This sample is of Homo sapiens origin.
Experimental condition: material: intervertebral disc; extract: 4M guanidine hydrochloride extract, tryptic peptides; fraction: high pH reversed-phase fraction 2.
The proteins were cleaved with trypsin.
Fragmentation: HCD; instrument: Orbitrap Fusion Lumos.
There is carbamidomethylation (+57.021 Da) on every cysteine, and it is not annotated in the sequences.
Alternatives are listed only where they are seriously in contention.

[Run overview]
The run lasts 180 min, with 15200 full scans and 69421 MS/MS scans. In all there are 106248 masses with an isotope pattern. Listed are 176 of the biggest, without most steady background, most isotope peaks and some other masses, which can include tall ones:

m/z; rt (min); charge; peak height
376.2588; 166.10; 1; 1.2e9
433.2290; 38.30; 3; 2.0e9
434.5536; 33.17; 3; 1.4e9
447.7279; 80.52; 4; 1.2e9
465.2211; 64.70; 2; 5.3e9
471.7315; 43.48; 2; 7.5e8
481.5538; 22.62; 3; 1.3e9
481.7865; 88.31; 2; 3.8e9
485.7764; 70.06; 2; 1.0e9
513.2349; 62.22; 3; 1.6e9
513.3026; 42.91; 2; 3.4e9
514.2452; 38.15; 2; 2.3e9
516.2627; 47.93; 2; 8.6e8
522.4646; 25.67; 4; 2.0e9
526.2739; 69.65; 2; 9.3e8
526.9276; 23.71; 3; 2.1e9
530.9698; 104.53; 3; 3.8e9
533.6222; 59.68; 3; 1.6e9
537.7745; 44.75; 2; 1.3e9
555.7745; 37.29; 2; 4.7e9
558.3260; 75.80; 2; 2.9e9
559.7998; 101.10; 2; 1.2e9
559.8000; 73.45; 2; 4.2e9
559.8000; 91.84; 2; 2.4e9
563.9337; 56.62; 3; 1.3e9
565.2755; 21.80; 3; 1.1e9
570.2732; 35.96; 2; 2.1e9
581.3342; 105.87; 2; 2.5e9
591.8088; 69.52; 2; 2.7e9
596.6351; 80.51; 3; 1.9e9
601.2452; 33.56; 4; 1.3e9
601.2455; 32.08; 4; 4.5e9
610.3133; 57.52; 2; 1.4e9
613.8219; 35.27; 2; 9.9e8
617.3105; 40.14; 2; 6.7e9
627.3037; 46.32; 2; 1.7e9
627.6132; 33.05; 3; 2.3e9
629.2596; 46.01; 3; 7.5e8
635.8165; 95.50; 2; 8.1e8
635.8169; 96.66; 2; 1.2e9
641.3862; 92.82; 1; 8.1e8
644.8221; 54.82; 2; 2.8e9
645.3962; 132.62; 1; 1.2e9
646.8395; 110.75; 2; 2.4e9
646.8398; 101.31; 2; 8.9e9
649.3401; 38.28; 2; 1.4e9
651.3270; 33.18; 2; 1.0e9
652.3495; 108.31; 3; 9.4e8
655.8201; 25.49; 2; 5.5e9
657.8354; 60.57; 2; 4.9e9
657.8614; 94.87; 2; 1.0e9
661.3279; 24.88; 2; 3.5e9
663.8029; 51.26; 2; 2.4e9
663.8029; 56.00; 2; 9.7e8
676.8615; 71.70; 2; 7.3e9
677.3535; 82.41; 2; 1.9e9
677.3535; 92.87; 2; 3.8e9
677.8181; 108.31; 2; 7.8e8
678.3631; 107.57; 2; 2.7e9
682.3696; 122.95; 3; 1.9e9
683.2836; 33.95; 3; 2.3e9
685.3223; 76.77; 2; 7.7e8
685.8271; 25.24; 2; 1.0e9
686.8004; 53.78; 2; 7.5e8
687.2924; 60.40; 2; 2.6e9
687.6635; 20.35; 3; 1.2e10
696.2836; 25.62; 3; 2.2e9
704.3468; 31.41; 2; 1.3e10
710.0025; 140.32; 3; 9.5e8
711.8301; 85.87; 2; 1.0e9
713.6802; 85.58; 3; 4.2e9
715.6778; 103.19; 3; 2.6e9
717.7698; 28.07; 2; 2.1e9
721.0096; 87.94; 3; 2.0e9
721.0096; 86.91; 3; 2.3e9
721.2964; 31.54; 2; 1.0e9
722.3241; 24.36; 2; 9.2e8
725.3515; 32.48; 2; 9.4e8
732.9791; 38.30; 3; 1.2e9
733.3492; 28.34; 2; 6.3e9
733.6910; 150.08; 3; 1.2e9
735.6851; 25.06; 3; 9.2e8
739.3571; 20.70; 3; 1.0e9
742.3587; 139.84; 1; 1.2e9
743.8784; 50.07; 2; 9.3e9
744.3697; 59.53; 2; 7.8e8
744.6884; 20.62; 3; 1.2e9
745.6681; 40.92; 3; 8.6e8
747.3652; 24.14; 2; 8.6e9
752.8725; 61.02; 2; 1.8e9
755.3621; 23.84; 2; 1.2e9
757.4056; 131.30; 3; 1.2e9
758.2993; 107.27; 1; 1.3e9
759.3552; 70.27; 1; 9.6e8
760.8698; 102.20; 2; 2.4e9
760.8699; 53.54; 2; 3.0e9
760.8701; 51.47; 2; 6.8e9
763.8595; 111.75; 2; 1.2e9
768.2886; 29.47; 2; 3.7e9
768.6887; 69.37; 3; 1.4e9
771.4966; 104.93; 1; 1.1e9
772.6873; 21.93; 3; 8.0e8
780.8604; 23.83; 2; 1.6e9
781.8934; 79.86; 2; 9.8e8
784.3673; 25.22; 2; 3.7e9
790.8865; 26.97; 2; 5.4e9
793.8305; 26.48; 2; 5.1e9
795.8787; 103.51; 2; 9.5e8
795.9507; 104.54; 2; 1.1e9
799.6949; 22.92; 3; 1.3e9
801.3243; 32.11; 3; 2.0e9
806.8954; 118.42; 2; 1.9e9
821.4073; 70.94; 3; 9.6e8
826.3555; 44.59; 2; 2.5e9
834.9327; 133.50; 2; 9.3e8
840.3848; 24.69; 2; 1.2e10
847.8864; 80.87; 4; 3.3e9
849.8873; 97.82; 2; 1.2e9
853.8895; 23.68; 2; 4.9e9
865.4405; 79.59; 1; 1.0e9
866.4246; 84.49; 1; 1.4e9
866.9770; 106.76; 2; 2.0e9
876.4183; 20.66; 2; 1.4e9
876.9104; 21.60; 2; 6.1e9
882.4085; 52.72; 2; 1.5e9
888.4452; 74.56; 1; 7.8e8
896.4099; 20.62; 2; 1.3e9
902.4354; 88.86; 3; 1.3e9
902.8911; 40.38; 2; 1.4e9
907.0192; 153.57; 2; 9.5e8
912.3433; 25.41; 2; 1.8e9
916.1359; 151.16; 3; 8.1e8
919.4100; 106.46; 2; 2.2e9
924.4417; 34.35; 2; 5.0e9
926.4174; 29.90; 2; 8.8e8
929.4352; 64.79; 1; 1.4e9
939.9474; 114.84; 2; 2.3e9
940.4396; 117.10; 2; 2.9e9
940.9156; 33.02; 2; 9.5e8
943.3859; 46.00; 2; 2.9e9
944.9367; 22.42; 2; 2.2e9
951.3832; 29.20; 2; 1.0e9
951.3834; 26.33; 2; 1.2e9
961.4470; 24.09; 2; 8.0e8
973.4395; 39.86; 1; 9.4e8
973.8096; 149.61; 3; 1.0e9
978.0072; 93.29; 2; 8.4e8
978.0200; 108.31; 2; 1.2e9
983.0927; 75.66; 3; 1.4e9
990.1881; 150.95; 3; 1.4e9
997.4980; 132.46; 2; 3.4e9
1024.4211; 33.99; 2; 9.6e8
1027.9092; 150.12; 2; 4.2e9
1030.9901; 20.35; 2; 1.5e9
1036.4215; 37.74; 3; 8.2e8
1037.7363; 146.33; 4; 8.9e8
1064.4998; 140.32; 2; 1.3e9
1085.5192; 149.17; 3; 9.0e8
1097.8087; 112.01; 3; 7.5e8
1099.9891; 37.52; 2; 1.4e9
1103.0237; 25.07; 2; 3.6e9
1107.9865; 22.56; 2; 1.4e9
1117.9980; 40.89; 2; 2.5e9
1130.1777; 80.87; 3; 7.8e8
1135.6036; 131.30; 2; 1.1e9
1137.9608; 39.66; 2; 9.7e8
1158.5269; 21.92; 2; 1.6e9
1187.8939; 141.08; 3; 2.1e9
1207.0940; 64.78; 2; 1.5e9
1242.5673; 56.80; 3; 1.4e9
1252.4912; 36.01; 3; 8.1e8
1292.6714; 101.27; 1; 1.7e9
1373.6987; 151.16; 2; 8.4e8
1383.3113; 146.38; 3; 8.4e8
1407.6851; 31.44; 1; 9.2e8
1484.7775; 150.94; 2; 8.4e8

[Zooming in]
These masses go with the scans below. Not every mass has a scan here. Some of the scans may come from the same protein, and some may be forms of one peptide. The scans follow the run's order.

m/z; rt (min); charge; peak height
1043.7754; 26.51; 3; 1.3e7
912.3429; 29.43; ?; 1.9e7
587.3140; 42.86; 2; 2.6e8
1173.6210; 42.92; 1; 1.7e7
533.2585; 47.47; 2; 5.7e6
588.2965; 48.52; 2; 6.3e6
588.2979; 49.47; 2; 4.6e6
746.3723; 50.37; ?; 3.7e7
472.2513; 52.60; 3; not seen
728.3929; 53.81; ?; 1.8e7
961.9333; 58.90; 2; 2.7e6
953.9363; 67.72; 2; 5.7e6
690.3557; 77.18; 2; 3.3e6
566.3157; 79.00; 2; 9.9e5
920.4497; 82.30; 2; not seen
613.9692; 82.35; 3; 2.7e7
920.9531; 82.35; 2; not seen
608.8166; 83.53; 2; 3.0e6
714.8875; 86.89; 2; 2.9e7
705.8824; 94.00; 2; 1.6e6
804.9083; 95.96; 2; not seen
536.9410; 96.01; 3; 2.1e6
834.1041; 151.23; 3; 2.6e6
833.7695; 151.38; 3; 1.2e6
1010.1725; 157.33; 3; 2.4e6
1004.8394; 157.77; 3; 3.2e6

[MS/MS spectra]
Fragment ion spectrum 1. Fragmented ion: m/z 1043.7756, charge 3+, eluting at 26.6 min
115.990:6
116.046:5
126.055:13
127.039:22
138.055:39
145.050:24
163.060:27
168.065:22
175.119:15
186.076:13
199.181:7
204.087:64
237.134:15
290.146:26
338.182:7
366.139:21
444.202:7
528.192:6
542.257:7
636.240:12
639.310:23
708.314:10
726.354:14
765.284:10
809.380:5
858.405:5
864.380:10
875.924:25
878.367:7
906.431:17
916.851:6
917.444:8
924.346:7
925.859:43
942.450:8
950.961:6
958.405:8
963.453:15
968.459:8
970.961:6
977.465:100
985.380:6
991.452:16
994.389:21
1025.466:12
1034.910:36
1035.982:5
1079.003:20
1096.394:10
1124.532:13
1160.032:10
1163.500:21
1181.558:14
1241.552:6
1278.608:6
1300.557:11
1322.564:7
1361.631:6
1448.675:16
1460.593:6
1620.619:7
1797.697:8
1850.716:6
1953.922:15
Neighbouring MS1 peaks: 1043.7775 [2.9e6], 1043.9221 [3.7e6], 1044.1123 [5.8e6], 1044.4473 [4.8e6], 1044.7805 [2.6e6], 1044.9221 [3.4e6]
ID: not identified

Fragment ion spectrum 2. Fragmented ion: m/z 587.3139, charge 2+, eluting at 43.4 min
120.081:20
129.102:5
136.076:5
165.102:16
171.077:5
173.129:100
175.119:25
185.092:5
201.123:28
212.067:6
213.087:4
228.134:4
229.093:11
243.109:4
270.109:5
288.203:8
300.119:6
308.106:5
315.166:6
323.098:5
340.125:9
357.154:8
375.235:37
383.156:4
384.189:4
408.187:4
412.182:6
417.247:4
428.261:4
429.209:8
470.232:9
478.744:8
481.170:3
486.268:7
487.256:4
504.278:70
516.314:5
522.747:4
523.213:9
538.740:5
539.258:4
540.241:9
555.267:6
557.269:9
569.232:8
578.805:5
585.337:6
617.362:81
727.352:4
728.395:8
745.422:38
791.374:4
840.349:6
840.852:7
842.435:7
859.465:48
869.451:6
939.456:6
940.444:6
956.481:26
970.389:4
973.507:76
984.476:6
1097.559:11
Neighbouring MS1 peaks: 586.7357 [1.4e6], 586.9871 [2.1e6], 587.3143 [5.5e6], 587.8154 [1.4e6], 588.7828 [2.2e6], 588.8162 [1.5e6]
ID: SLNNQIESIR
Reliability: 0.99
Alternative assignments: none close
From: Collagen alpha-1(II) chain (COL2A1, P02458)
Peaks accounted for:
173.129,a(2)+
175.119,y(1)+
201.123,b(2)+
228.134,internal LN
229.093,internal NN
243.109,internal NQ
288.203,y(2)+
315.166,b(3)+
357.154,internal NNQ
375.235,y(3)+
412.182,b(4)-NH3+
429.209,b(4)+
478.744,y(8)-NH3++
486.268,y(4)-H2O+
487.256,y(8)++
504.278,y(4)+
539.258,b(5)-H2O+
540.241,b(5)-NH3+
557.269,b(5)+
578.805,precursor-NH3++
617.362,y(5)+
728.395,y(6)-NH3+
745.422,y(6)+
842.435,y(7)-NH3+
859.465,y(7)+
956.481,y(8)-NH3+
973.507,y(8)+

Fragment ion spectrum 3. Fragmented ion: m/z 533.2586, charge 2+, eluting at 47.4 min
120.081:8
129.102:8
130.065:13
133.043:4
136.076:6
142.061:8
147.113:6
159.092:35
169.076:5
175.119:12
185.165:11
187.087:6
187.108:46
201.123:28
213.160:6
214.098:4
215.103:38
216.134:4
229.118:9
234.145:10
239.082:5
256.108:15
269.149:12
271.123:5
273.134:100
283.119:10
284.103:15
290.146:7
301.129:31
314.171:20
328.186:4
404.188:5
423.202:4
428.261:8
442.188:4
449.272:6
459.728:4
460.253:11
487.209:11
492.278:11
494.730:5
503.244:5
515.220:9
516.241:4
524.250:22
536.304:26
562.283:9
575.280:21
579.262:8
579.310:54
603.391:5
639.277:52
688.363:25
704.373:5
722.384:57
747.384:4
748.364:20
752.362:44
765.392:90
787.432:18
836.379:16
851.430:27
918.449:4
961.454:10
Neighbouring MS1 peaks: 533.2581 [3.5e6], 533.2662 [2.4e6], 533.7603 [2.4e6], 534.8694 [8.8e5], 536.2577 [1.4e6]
ID: NWWSSK(+43.01)SK
Reliability: 0.90
Alternative assignments: none close
From: Collagen alpha-1(II) chain (COL2A1, P02458)
Peaks accounted for:
129.102,y(1)-H2O+
147.113,y(1)+
159.092,imm W
216.134,y(2)-H2O+
234.145,y(2)+
273.134,a(2)+
283.119,b(2)-H2O+
284.103,b(2)-NH3+
301.129,b(2)+
487.209,b(3)+
492.278,y(4)+
524.250,precursor-H2O++
562.283,y(5)-NH3+
579.310,y(5)+
747.384,y(6)-H2O+
748.364,y(6)-NH3+
765.392,y(6)+

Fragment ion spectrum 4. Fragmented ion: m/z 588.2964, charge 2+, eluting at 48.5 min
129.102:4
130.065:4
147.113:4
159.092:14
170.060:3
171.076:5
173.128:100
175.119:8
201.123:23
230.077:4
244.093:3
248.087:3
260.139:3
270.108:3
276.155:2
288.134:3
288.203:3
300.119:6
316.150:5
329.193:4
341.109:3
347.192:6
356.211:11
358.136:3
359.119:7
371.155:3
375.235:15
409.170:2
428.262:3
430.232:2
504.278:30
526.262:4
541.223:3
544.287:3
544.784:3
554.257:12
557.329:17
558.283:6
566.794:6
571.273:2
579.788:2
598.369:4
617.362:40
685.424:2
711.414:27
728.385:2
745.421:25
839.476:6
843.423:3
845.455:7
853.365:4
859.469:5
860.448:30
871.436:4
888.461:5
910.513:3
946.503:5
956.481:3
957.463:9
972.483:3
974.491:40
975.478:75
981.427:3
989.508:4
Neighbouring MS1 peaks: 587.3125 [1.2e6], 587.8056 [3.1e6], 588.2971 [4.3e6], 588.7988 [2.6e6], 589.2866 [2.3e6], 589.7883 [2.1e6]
Compared with scan 2, the neutral mass is about 1.96 Da heavier. The peaks in common include scan 2's b(2)+, y(1)+, y(2)+, y(3)+, y(4)+, y(5)+ and y(6)+. Shifted by that mass: that scan's y(8)+ to 975.478.
ID: SLN(+0.98)N(+0.98)QIESIR
Reliability: 0.98
Alternative assignments: none close
From: Collagen alpha-1(II) chain (COL2A1, P02458)
Peaks accounted for:
173.128,a(2)+
175.119,y(1)+
201.123,b(2)+
244.093,internal N(+0.98)Q
288.203,y(2)+
316.150,b(3)+
359.119,internal N(+0.98)N(+0.98)Q
375.235,y(3)+
504.278,y(4)+
541.223,b(5)-H2O+
544.784,y(9)++
579.788,precursor-NH3++
617.362,y(5)+
745.421,y(6)+
843.423,y(7)-NH3+
860.448,y(7)+
957.463,y(8)-H2O+
975.478,y(8)+

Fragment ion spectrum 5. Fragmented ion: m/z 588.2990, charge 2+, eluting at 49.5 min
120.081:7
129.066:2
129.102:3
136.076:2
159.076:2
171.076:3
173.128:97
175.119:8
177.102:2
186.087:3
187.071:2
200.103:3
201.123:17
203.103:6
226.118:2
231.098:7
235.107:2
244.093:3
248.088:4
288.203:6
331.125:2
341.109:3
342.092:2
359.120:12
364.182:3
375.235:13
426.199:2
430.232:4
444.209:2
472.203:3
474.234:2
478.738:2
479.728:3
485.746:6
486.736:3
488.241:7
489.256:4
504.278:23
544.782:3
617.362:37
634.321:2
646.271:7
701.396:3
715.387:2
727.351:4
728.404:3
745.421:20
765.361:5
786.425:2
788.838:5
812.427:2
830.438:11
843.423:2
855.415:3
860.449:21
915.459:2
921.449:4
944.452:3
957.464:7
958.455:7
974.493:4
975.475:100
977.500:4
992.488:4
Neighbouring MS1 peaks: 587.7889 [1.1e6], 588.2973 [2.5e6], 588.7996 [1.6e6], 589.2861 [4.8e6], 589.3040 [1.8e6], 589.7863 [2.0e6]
Same precursor as scan 4. Recurring here: that scan's y(2)+, y(3)+, y(4)+, y(5)+, y(6)+, y(7)+, y(8)+ and y(9)++.
ID: SLN(+0.98)N(+0.98)QIESIR
Reliability: 0.98
Alternative assignments: none close
From: Collagen alpha-1(II) chain (COL2A1, P02458)
Peaks accounted for:
173.128,a(2)+
175.119,y(1)+
201.123,b(2)+
244.093,internal N(+0.98)Q
288.203,y(2)+
359.120,internal N(+0.98)N(+0.98)Q
375.235,y(3)+
472.203,internal LN(+0.98)N(+0.98)Q
479.728,y(8)-NH3++
488.241,y(8)++
504.278,y(4)+
544.782,y(9)++
617.362,y(5)+
745.421,y(6)+
843.423,y(7)-NH3+
860.449,y(7)+
957.464,y(8)-H2O+
958.455,y(8)-NH3+
975.475,y(8)+

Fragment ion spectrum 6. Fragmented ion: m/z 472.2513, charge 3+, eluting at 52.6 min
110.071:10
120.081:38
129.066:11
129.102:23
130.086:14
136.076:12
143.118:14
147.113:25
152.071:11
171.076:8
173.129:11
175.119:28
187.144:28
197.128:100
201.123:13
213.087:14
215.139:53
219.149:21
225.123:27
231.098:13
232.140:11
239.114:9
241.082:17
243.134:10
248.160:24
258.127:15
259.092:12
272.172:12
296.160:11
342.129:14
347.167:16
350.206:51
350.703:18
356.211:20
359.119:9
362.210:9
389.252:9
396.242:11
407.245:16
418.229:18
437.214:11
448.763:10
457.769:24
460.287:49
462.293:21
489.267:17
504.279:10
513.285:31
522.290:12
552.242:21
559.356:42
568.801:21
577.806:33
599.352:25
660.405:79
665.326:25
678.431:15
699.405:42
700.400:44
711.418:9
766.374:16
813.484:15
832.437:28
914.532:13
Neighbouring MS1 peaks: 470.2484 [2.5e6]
ID: ELEETLTHTITK
Reliability: 0.99
Alternative assignments: none close
From: Kininogen-1 (KNG1, P01042)
Peaks accounted for:
110.071,imm H
129.102,y(1)-H2O+
130.086,y(1)-NH3+
147.113,y(1)+
215.139,a(2)+
225.123,b(2)-H2O+
243.134,b(2)+
248.160,y(2)+
350.703,y(6)++
407.245,y(7)++
448.763,y(8)-H2O++
457.769,y(8)++
462.293,y(4)+
513.285,y(9)-H2O++
522.290,y(9)++
577.806,y(10)-H2O++
599.352,y(5)+
700.400,y(6)+
813.484,y(7)+
914.532,y(8)+

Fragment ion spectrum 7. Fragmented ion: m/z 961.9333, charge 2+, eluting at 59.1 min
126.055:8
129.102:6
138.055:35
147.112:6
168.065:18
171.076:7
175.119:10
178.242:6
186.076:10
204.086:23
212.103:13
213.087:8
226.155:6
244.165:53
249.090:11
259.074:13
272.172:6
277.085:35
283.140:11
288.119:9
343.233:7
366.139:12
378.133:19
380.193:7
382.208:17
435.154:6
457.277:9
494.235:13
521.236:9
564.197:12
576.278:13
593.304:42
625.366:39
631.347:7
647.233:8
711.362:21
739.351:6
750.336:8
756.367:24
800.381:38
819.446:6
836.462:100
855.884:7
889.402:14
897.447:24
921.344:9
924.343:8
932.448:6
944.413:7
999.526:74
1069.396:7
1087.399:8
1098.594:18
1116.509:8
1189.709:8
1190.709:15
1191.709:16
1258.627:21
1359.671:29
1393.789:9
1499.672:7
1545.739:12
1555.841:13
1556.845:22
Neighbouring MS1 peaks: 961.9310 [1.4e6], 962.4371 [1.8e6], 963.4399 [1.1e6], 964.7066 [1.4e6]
ID: M(+15.99)ETGETCVYPNPANVPK
Reliability: 0.99
Alternative assignments: none close
From: Collagen alpha-1(II) chain (COL2A1, P02458)
Peaks accounted for:
129.102,y(1)-H2O+
147.112,y(1)+
212.103,internal PN
213.087,b(2)-CH4SO+
226.155,y(2)-H2O+
244.165,y(2)+
249.090,a(2)+
259.074,b(2)-H2O+
277.085,b(2)+
283.140,internal NPA
288.119,internal ETG
343.233,y(3)+
378.133,b(3)+
380.193,internal PNPA
382.208,internal PANV
435.154,b(4)+
457.277,y(4)+
494.235,internal PNPAN
564.197,b(5)+
593.304,internal PNPANV
625.366,y(6)+
647.233,b(6)-H2O+
836.462,y(8)+
924.343,b(8)+
999.526,y(9)+
1069.396,b(9)-H2O+
1087.399,b(9)+
1098.594,y(10)+
1258.627,y(11)+
1359.671,y(12)+
1545.739,y(14)+

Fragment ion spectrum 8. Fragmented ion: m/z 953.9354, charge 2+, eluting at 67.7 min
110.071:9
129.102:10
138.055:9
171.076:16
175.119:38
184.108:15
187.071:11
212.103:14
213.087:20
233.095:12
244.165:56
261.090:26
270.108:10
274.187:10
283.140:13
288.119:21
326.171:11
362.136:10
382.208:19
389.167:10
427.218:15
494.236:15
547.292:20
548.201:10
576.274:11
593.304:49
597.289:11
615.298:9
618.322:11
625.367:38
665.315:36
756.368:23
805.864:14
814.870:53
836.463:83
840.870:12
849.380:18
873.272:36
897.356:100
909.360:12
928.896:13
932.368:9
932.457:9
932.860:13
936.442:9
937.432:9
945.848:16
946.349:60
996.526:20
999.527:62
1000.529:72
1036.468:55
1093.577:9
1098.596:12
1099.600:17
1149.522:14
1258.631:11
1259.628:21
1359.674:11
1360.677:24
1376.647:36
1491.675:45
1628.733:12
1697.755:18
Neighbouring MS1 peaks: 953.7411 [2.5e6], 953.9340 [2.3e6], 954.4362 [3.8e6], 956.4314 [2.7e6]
Against scan 7, the neutral mass is about 16.00 Da lighter. Recurring here: scan 7's y(2)+, y(6)+, y(8)+, y(9)+, y(10)+, y(11)+ and y(12)+. Shifted by that mass: scan 7's b(2)+ to 261.090, b(3)+ to 362.136, b(5)+ to 548.201.
ID: METGETCVYPNPANVPK
Reliability: 0.99
Alternative assignments: none close
From: Collagen alpha-1(II) chain (COL2A1, P02458)
Peaks accounted for:
129.102,y(1)-H2O+
233.095,a(2)+
244.165,y(2)+
261.090,b(2)+
270.108,internal ETG-H2O
283.140,internal NPA
288.119,internal ETG
362.136,b(3)+
382.208,internal PANV
389.167,internal TGET
494.236,internal PNPAN
548.201,b(5)+
593.304,internal PNPANV
625.367,y(6)+
836.463,y(8)+
999.527,y(9)+
1000.529,y(9)+ M+1
1098.596,y(10)+
1258.631,y(11)+
1359.674,y(12)+

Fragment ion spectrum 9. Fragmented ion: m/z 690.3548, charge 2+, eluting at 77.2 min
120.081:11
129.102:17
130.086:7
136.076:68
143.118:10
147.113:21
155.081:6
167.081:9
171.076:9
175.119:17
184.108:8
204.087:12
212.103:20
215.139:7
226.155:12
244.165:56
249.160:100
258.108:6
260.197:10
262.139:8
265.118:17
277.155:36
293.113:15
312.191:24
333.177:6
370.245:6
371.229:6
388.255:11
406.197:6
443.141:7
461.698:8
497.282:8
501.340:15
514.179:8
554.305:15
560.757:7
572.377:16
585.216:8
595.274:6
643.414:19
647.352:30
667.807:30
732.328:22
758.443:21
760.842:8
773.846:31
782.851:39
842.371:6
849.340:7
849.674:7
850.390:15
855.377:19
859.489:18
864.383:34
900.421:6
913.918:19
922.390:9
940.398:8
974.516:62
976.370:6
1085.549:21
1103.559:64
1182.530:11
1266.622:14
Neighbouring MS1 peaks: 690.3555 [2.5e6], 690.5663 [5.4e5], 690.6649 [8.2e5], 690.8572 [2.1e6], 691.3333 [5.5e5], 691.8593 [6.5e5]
ID: IYEDTDAALQLK
Reliability: 0.99
Alternative assignments: none close
From: Inter-alpha-trypsin inhibitor heavy chain H6 (ITIH6, Q6UXX5)
Peaks accounted for:
129.102,y(1)-H2O+
130.086,y(1)-NH3+
136.076,imm Y
147.113,y(1)+
249.160,a(2)+
258.108,internal DAA
260.197,y(2)+
265.118,internal YE-CO
277.155,b(2)+
293.113,internal YE
370.245,y(3)-H2O+
371.229,y(3)-NH3+
388.255,y(3)+
406.197,b(3)+
501.340,y(4)+
572.377,y(5)+
643.414,y(6)+
758.443,y(7)+
859.489,y(8)+
974.516,y(9)+
1085.549,y(10)-H2O+
1103.559,y(10)+
1266.622,y(11)+

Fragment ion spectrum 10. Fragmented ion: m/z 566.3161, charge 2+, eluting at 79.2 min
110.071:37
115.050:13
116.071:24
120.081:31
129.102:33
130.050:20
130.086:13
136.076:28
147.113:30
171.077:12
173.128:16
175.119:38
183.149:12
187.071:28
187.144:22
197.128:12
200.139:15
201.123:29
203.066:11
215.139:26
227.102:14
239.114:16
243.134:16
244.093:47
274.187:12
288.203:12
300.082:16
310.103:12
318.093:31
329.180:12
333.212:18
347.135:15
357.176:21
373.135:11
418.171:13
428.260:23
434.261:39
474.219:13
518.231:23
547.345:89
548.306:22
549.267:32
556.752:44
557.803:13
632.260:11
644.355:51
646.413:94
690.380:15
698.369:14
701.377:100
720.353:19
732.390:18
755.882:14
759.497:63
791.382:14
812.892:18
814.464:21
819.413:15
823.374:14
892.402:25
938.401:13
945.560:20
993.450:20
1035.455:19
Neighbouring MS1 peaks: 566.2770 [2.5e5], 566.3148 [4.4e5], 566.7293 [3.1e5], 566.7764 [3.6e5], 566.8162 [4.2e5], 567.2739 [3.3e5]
ID: Q(+0.98)GGELVITSVK
Reliability: 0.98
Alternative assignments: none close
From: Secreted frizzled-related protein 2 (SFRP2, Q96HF1)
Peaks accounted for:
129.102,y(1)-H2O+
130.086,y(1)-NH3+
147.113,y(1)+
187.071,b(2)+
244.093,b(3)+
333.212,y(3)+
357.176,internal GGEL
373.135,b(4)+
434.261,y(4)+
547.345,y(5)+
557.803,precursor-NH3++
646.413,y(6)+
698.369,b(7)+
759.497,y(7)+
945.560,y(9)+

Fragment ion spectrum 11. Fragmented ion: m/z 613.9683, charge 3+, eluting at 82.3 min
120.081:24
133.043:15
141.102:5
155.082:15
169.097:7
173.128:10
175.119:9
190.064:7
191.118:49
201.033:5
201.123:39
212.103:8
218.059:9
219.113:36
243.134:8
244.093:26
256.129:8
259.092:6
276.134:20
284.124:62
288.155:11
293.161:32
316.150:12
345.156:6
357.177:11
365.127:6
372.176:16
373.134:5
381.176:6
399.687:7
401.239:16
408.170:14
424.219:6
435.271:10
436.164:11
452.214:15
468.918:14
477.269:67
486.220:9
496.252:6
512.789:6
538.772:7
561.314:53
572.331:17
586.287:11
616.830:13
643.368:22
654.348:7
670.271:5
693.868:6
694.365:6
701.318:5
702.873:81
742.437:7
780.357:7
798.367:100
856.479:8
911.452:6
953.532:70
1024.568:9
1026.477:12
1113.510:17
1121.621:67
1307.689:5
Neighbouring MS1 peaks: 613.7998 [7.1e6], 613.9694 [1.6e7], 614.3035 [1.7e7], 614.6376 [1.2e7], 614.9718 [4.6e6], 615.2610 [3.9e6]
ID: AFGCPGEPAPNVAHFIR
Reliability: 0.99
Alternative assignments: none close
From: Inter-alpha-trypsin inhibitor heavy chain H6 (ITIH6, Q6UXX5)
Peaks accounted for:
120.081,imm F
133.043,imm C(cam)
141.102,internal PA-CO
155.082,internal PG
169.097,internal PA
175.119,y(1)+
190.064,internal GC-CO
191.118,a(2)+
212.103,internal PN
218.059,internal GC
219.113,b(2)+
276.134,b(3)+
284.124,internal PGE
365.127,internal FGC
381.176,internal PGEP
408.170,a(4)+
435.271,y(3)+
436.164,b(4)+
452.214,internal PGEPA
477.269,y(8)++
512.789,y(9)++
561.314,y(10)++
572.331,y(4)+
616.830,y(11)-H2O++
643.368,y(5)+
654.348,y(12)++
693.868,y(13)-H2O++
694.365,y(13)-NH3++
702.873,y(13)++
742.437,y(6)+
856.479,y(7)+
953.532,y(8)+
1024.568,y(9)+
1121.621,y(10)+
1307.689,y(12)+

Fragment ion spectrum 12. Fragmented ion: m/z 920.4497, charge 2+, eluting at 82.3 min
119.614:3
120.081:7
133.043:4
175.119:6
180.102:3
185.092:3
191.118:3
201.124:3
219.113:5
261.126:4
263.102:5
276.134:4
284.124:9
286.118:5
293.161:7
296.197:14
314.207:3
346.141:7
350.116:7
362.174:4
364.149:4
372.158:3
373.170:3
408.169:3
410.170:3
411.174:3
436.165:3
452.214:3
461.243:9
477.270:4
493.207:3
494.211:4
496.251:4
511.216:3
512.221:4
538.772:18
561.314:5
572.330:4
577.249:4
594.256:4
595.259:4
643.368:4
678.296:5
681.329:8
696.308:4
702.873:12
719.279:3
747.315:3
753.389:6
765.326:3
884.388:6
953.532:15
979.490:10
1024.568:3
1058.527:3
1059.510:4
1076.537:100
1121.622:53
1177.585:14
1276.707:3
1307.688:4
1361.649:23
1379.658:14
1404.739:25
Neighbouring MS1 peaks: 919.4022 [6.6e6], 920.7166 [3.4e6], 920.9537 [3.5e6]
The same neutral mass as scan 11, at another charge and at about the same time. Recurring here: that scan's y(5)+, y(8)+, y(8)++, y(9)+, y(10)+, y(10)++, y(12)+ and y(13)++.
ID: AFGCPGEPAPNVAHFIR
Reliability: 0.99
Alternative assignments: none close
From: Inter-alpha-trypsin inhibitor heavy chain H6 (ITIH6, Q6UXX5)
Peaks accounted for:
120.081,imm F
133.043,imm C(cam)
175.119,y(1)+
191.118,a(2)+
219.113,b(2)+
276.134,b(3)+
284.124,internal PGE
408.169,a(4)+
436.165,b(4)+
452.214,internal PGEPA
477.270,y(8)++
561.314,y(10)++
572.330,y(4)+
643.368,y(5)+
702.873,y(13)++
719.279,b(7)+
953.532,y(8)+
1024.568,y(9)+
1121.622,y(10)+
1307.688,y(12)+
1404.739,y(13)+

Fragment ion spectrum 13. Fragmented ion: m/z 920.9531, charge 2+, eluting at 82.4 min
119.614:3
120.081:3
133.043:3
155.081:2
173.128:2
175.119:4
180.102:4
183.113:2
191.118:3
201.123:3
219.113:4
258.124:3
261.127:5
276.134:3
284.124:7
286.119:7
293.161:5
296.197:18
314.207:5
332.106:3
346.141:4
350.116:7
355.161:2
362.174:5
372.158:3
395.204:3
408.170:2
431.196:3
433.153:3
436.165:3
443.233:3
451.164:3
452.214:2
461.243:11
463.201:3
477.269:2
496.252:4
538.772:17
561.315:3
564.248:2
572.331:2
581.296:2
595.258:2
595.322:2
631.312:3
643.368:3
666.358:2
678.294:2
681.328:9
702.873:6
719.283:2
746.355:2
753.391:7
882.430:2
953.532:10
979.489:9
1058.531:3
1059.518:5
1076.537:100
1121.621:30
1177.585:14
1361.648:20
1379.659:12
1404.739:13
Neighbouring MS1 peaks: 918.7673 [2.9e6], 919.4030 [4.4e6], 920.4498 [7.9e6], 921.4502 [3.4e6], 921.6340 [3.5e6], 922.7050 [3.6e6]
ID: AFGCPGEPAPNVAHFIR via the M+1 peak
Reliability: 0.99
Alternative assignments: none close
From: Inter-alpha-trypsin inhibitor heavy chain H6 (ITIH6, Q6UXX5)
Peaks accounted for:
120.081,imm F
133.043,imm C(cam)
175.119,y(1)+
191.118,a(2)+
219.113,b(2)+
258.124,b(3)-H2O+
276.134,b(3)+
284.124,internal PGE
355.161,internal GEPA
408.170,a(4)+
436.165,b(4)+
452.214,internal PGEPA
477.269,y(8)++
561.315,y(10)++
572.331,y(4)+
643.368,y(5)+
702.873,y(13)++
719.283,b(7)+
953.532,y(8)+
1121.621,y(10)+
1404.739,y(13)+

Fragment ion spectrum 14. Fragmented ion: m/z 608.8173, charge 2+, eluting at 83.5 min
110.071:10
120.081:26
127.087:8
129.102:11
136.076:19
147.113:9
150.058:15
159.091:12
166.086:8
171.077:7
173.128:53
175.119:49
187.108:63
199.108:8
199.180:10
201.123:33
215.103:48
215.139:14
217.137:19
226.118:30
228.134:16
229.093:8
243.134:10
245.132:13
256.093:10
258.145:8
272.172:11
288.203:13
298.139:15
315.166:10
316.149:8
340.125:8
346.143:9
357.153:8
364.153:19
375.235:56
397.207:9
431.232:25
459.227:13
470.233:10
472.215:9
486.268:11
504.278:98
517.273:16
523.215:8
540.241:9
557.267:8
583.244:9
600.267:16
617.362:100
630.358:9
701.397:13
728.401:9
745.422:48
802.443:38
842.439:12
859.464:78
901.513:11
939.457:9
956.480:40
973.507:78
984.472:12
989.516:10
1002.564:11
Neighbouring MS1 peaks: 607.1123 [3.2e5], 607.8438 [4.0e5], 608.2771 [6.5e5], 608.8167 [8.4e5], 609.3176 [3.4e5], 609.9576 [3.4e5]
Against scan 2, this peptide measures about 43.01 Da heavier. The peaks in common include that scan's y(1)+, y(2)+, y(3)+, y(4)+, y(5)+, y(6)+, y(7)+ and y(8)+. Moved by the same mass: that scan's b(4)+ to 472.215.
ID: (+43.01)-SLNNQIESIR
Reliability: 0.90
Alternative assignments: none close
From: Collagen alpha-1(II) chain (COL2A1, P02458)
Peaks accounted for:
173.128,internal SI-CO
175.119,y(1)+
201.123,internal SI
215.139,internal IE-CO
226.118,b(2)-H2O+
228.134,internal LN
229.093,internal NN
243.134,internal IE
288.203,y(2)+
357.153,internal NNQ
375.235,y(3)+
470.233,internal LNNQ
472.215,b(4)+
486.268,y(4)-H2O+
504.278,y(4)+
583.244,b(5)-NH3+
617.362,y(5)+
745.422,y(6)+
842.439,y(7)-NH3+
859.464,y(7)+
956.480,y(8)-NH3+
973.507,y(8)+

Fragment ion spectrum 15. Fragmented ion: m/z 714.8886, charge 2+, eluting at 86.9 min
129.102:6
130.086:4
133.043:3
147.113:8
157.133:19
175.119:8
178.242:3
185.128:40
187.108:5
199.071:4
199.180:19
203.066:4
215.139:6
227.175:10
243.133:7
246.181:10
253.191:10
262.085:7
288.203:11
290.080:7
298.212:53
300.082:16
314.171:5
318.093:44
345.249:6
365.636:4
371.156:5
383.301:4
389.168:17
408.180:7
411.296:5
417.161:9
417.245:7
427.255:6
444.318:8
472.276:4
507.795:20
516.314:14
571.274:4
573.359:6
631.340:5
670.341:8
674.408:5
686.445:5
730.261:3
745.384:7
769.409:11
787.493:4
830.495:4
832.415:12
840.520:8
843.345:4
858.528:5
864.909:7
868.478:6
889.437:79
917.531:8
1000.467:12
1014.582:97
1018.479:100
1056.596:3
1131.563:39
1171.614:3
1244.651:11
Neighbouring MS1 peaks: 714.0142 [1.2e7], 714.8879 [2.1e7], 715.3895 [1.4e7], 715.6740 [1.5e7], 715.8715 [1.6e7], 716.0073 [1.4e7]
ID: ALLIQ(+0.98)GSNDVEIR
Reliability: 0.99
Alternative assignments: none close
From: Collagen alpha-1(II) chain (COL2A1, P02458)
Peaks accounted for:
157.133,a(2)+
175.119,y(1)+
185.128,b(2)+
199.180,internal LL-CO
215.139,internal IQ(+0.98)-CO
227.175,internal LL
243.133,internal IQ(+0.98)
288.203,y(2)+
298.212,b(3)+
383.301,a(4)+
411.296,b(4)+
417.245,y(3)+
516.314,y(4)+
631.340,y(5)+
745.384,y(6)+
832.415,y(7)+
889.437,y(8)+
1000.467,y(9)-H2O+
1018.479,y(9)+
1131.563,y(10)+
1244.651,y(11)+

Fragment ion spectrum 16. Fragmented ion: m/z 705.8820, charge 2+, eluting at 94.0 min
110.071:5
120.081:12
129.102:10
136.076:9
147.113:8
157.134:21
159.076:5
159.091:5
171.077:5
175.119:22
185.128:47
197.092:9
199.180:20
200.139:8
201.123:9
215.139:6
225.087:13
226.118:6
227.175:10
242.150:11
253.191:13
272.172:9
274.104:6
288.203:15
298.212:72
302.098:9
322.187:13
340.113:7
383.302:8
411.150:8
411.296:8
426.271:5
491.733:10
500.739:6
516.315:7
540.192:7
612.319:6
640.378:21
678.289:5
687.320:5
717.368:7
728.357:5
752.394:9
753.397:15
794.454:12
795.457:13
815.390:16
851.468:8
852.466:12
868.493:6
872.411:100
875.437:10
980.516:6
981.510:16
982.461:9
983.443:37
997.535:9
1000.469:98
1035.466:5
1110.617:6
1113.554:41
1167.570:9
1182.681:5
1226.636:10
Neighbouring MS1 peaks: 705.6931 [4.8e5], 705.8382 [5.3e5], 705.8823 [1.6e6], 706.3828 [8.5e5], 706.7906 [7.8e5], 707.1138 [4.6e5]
Relative to scan 15, the neutral mass is about 18.01 Da lighter. Recurring here: scan 15's b(2)+, b(3)+, b(4)+, y(1)+, y(2)+ and y(4)+. Shifted by that mass: scan 15's y(9)+ to 1000.469, y(10)+ to 1113.554, y(11)+ to 1226.636.
ID: ALLIQGSN(-17.03)DVEIR
Reliability: 0.70
Alternative assignments: something else - 0.30
From: Collagen alpha-1(II) chain (COL2A1, P02458), if the peptide is right
Peaks accounted for:
157.134,a(2)+
175.119,y(1)+
185.128,b(2)+
199.180,internal LL-CO
227.175,internal LL
242.150,internal IQ
288.203,y(2)+
298.212,b(3)+
383.302,a(4)+
411.296,b(4)+
491.733,y(9)-H2O++
500.739,y(9)++
516.315,y(4)+
728.357,y(6)+
815.390,y(7)+
872.411,y(8)+
982.461,y(9)-H2O+
983.443,y(9)-NH3+
1000.469,y(9)+
1113.554,y(10)+
1226.636,y(11)+

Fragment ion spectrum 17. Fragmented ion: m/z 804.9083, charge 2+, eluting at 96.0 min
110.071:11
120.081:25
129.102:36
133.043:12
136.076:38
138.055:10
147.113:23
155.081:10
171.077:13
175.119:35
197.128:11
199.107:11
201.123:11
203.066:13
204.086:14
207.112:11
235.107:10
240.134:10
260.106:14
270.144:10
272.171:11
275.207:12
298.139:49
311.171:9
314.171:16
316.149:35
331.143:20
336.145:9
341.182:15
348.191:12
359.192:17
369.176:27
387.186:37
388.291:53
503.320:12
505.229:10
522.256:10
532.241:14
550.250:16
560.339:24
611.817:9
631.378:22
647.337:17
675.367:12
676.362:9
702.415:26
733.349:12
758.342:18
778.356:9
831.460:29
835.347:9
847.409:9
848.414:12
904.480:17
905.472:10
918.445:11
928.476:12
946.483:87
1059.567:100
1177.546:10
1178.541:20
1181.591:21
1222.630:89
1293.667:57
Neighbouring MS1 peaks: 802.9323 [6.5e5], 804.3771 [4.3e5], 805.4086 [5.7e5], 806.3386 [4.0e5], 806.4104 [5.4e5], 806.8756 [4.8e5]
ID: N(+0.98)SIAYLDEAAGN(+0.98)LKK
Reliability: 0.99
Alternative assignments: none close
From: Collagen alpha-1(II) chain (COL2A1, P02458)
Peaks accounted for:
129.102,y(1)-H2O+
136.076,imm Y
147.113,y(1)+
201.123,internal SI
203.066,b(2)+
207.112,internal AY-CO
235.107,internal AY
275.207,y(2)+
298.139,b(3)-H2O+
316.149,b(3)+
348.191,internal IAY
359.192,a(4)+
369.176,b(4)-H2O+
387.186,b(4)+
388.291,y(3)+
503.320,y(4)+
522.256,a(5)+
532.241,b(5)-H2O+
550.250,b(5)+
560.339,y(5)+
611.817,y(11)++
631.378,y(6)+
647.337,y(12)++
702.415,y(7)+
778.356,b(7)+
831.460,y(8)+
928.476,y(9)-H2O+
946.483,y(9)+
1059.567,y(10)+
1222.630,y(11)+
1293.667,y(12)+

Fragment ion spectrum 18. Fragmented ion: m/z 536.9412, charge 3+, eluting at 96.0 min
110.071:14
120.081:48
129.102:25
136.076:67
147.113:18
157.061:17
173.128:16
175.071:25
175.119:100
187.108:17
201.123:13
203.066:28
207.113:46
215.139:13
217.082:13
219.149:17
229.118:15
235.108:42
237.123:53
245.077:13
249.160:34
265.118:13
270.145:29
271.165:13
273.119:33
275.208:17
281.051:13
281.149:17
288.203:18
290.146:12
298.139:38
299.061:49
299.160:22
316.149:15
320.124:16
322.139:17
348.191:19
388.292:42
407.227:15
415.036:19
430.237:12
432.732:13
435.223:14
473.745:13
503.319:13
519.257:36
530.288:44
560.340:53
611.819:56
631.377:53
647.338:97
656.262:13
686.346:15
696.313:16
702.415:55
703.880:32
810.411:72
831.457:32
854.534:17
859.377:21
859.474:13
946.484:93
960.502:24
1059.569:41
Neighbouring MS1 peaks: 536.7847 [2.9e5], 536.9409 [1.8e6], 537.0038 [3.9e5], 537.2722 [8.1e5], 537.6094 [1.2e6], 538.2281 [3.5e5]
The same neutral mass as scan 17, at another charge and at about the same time. Shared peaks include that scan's y(5)+, y(6)+, y(7)+, y(8)+, y(9)+, y(10)+, y(11)++ and y(12)++.
ID: N(+0.98)SIAYLDEAAGN(+0.98)LKK
Reliability: 0.95
Alternative assignments: none close
From: Collagen alpha-1(II) chain (COL2A1, P02458)
Peaks accounted for:
129.102,y(1)-H2O+
136.076,imm Y
147.113,y(1)+
173.128,internal SI-CO
175.071,a(2)+
201.123,internal SI
203.066,b(2)+
207.113,internal AY-CO
217.082,internal DE-CO
229.118,internal LD
235.108,internal AY
245.077,internal DE
275.208,y(2)+
298.139,b(3)-H2O+
316.149,b(3)+
348.191,internal IAY
388.292,y(3)+
407.227,y(8)-H2O++
435.223,internal SIAY
473.745,y(9)++
503.319,y(4)+
530.288,y(10)++
560.340,y(5)+
611.819,y(11)++
631.377,y(6)+
647.338,y(12)++
702.415,y(7)+
703.880,y(13)++
831.457,y(8)+
946.484,y(9)+
1059.569,y(10)+

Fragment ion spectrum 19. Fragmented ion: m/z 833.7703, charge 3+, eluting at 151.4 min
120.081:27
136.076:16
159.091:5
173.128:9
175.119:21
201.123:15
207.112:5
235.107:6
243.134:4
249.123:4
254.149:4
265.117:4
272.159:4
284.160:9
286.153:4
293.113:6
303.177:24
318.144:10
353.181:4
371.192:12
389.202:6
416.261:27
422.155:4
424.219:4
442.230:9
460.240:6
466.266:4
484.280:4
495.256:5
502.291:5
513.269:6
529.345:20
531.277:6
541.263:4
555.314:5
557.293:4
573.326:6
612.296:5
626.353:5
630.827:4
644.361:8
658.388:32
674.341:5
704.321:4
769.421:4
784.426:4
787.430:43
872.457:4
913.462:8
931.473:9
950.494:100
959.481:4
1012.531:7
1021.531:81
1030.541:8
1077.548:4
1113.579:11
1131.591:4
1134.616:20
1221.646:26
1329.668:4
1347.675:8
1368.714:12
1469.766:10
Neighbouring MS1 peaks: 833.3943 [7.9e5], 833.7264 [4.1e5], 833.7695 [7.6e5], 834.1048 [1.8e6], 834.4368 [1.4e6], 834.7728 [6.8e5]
ID: ISTSLAAGTEVTFSLAYEELLQR
Reliability: 0.99
Alternative assignments: none close
From: Inter-alpha-trypsin inhibitor heavy chain H6 (ITIH6, Q6UXX5)
Peaks accounted for:
120.081,imm F
136.076,imm Y
173.128,a(2)+
175.119,y(1)+
201.123,b(2)+
207.112,internal FS-CO
235.107,internal FS
243.134,internal EL
249.123,internal TF
254.149,internal SLA-H2O
265.117,internal YE-CO
272.159,internal SLA
284.160,b(3)-H2O+
286.153,y(2)-NH3+
293.113,internal YE
303.177,y(2)+
371.192,b(4)-H2O+
389.202,b(4)+
416.261,y(3)+
422.155,internal YEE
484.280,b(5)-H2O+
502.291,b(5)+
529.345,y(4)+
555.314,b(6)-H2O+
573.326,b(6)+
626.353,b(7)-H2O+
644.361,b(7)+
658.388,y(5)+
769.421,y(6)-H2O+
784.426,b(9)-H2O+
787.430,y(6)+
913.462,b(10)-H2O+
931.473,b(10)+
950.494,y(7)+
1012.531,b(11)-H2O+
1021.531,y(8)+
1030.541,b(11)+
1113.579,b(12)-H2O+
1131.591,b(12)+
1134.616,y(9)+
1221.646,y(10)+
1347.675,b(14)-H2O+
1368.714,y(11)+
1469.766,y(12)+

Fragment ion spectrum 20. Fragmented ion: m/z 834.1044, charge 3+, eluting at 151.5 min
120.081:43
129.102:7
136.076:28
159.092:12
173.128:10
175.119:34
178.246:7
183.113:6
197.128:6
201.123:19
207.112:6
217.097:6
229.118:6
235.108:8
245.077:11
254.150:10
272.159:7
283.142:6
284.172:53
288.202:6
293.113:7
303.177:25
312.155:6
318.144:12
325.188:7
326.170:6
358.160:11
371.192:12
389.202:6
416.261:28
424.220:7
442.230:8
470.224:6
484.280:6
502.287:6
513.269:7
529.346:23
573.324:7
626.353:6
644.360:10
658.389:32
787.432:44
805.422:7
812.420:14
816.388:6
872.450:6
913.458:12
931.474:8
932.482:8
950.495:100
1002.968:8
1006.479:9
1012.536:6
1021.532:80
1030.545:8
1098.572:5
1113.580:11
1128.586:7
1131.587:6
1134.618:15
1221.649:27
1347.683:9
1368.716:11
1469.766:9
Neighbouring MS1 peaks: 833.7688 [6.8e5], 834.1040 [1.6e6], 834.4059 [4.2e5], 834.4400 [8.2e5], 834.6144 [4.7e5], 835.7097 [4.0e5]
ID: ISTSLAAGTEVTFSLAYEELLQR via the M+1 peak
Reliability: 0.99
Alternative assignments: none close
From: Inter-alpha-trypsin inhibitor heavy chain H6 (ITIH6, Q6UXX5)
Peaks accounted for:
120.081,imm F
136.076,imm Y
173.128,a(2)+
175.119,y(1)+
183.113,b(2)-H2O+
201.123,b(2)+
207.112,internal FS-CO
217.097,internal FS-H2O
229.118,internal EV
235.108,internal FS
254.150,internal SLA-H2O
272.159,internal SLA
293.113,internal YE
303.177,y(2)+
371.192,b(4)-H2O+
389.202,b(4)+
416.261,y(3)+
484.280,b(5)-H2O+
502.287,b(5)+
529.346,y(4)+
573.324,b(6)+
626.353,b(7)-H2O+
644.360,b(7)+
658.389,y(5)+
787.432,y(6)+
913.458,b(10)-H2O+
931.474,b(10)+
932.482,y(7)-H2O+
950.495,y(7)+
1012.536,b(11)-H2O+
1021.532,y(8)+
1030.545,b(11)+
1113.580,b(12)-H2O+
1131.587,b(12)+
1134.618,y(9)+
1221.649,y(10)+
1347.683,b(14)-H2O+
1368.716,y(11)+
1469.766,y(12)+

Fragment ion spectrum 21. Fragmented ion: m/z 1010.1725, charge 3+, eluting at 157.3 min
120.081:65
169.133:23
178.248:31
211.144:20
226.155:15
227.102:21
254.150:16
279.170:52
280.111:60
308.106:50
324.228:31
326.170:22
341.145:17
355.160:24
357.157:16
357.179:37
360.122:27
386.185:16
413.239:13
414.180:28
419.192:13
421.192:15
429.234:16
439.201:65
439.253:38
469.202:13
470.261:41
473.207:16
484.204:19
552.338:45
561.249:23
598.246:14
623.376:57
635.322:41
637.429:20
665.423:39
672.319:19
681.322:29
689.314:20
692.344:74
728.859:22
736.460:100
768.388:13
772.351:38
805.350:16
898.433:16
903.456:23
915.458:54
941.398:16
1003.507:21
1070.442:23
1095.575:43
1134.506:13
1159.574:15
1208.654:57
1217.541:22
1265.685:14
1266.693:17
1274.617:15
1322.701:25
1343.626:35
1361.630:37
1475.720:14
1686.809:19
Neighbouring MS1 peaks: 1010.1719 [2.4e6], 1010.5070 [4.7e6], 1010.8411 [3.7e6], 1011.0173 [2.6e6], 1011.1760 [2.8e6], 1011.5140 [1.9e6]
ID: LPIIDIAPM(+15.99)DIGGPEQEFGVDIGPVCFL
Reliability: 0.90
Alternative assignments: none close
From: Collagen alpha-1(II) chain (COL2A1, P02458)
Peaks accounted for:
120.081,imm F
211.144,b(2)+
254.150,internal GPV
279.170,y(2)+
324.228,b(3)+
341.145,internal GGPE
355.160,internal PEQ
357.157,internal PVC
360.122,internal PM(+15.99)D
413.239,internal IDIA
414.180,internal GPVC
419.192,internal FGVD
421.192,y(3)-H2O+
439.201,y(3)+
439.253,internal PIID
473.207,internal PM(+15.99)DI
484.204,internal PEQE
552.338,b(5)+
623.376,internal PIIDIA
635.322,y(5)+
637.429,a(6)+
665.423,b(6)+
692.344,y(6)+
736.460,b(7)+
1095.575,b(10)+
1208.654,b(11)+
1265.685,b(12)+
1266.693,b(12)+ M+1
1322.701,b(13)+

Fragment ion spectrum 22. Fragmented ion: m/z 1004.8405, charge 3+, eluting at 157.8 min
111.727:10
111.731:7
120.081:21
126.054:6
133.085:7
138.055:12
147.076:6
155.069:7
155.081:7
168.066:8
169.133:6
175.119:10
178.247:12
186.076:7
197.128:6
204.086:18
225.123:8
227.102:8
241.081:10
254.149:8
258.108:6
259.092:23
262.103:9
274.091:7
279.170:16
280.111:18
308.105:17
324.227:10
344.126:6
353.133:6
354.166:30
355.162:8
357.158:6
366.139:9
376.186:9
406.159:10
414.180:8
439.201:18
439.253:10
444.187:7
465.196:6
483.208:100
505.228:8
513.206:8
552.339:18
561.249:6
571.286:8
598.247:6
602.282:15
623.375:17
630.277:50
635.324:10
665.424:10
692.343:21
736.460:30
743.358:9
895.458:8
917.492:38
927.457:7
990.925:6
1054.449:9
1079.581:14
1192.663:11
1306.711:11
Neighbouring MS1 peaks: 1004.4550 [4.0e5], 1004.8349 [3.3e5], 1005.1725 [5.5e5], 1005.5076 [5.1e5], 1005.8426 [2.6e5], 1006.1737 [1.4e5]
Relative to scan 21, the neutral mass is about 16.00 Da lighter. Shared peaks include that scan's b(3)+, b(5)+, b(6)+, b(7)+, y(2)+, y(3)+, y(5)+ and y(6)+. Moved by the same mass: scan 21's b(10)+ to 1079.581, b(11)+ to 1192.663, b(13)+ to 1306.711.
ID: LPIIDIAPMDIGGPEQEFGVDIGPVCFL
Reliability: 0.90
Alternative assignments: none close
From: Collagen alpha-1(II) chain (COL2A1, P02458)
Peaks accounted for:
120.081,imm F
254.149,internal GPV
279.170,y(2)+
324.227,b(3)+
344.126,internal PMD
355.162,internal PEQ
357.158,internal PVC
414.180,internal GPVC
439.201,y(3)+
439.253,internal PIID
552.339,b(5)+
623.375,internal PIIDIA
635.324,y(5)+
665.424,b(6)+
692.343,y(6)+
736.460,b(7)+
1079.581,b(10)+
1192.663,b(11)+
1306.711,b(13)+

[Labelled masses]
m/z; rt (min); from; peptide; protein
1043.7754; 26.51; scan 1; unknown; -
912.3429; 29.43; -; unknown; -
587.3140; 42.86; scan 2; SLNNQIESIR; COL2A1
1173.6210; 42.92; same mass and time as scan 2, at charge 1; SLNNQIESIR; COL2A1
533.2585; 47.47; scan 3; NWWSSK(+43.01)SK; COL2A1
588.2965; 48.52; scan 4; SLN(+0.98)N(+0.98)QIESIR; COL2A1
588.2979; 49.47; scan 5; SLN(+0.98)N(+0.98)QIESIR; COL2A1
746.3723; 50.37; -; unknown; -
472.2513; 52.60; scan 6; ELEETLTHTITK; KNG1
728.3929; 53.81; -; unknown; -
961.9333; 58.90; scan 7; M(+15.99)ETGETCVYPNPANVPK; COL2A1
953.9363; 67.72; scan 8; METGETCVYPNPANVPK; COL2A1
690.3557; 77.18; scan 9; IYEDTDAALQLK; ITIH6
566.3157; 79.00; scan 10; Q(+0.98)GGELVITSVK; SFRP2
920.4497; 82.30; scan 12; AFGCPGEPAPNVAHFIR; ITIH6
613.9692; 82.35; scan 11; AFGCPGEPAPNVAHFIR; ITIH6
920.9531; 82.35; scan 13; AFGCPGEPAPNVAHFIR via the M+1 peak; ITIH6
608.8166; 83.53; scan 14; (+43.01)-SLNNQIESIR; COL2A1
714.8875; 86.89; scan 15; ALLIQ(+0.98)GSNDVEIR; COL2A1
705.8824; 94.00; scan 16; ALLIQGSN(-17.03)DVEIR (uncertain); COL2A1, if the peptide is right
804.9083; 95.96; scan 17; N(+0.98)SIAYLDEAAGN(+0.98)LKK; COL2A1
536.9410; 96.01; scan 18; N(+0.98)SIAYLDEAAGN(+0.98)LKK; COL2A1
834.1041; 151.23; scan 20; ISTSLAAGTEVTFSLAYEELLQR via the M+1 peak; ITIH6
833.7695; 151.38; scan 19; ISTSLAAGTEVTFSLAYEELLQR; ITIH6
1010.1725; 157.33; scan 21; LPIIDIAPM(+15.99)DIGGPEQEFGVDIGPVCFL; COL2A1
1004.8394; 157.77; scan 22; LPIIDIAPMDIGGPEQEFGVDIGPVCFL; COL2A1

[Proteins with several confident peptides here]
- Scans 2, 3, 4, 5, 7, 8, 14, 15, 17, 18, 21 and 22: 6 peptides of Collagen alpha-1(II) chain (COL2A1, P02458). These scans cover residues 1261-1270, 1317-1333, 1335-1342, 1395-1422 and 1460-1487 of its 1487 residues. Scan 16 may belong here too.
- Scans 9, 11, 12, 13, 19 and 20: 3 peptides of Inter-alpha-trypsin inhibitor heavy chain H6 (ITIH6, Q6UXX5). These scans cover residues 132-154, 452-463 and 545-561 of its 1313 residues.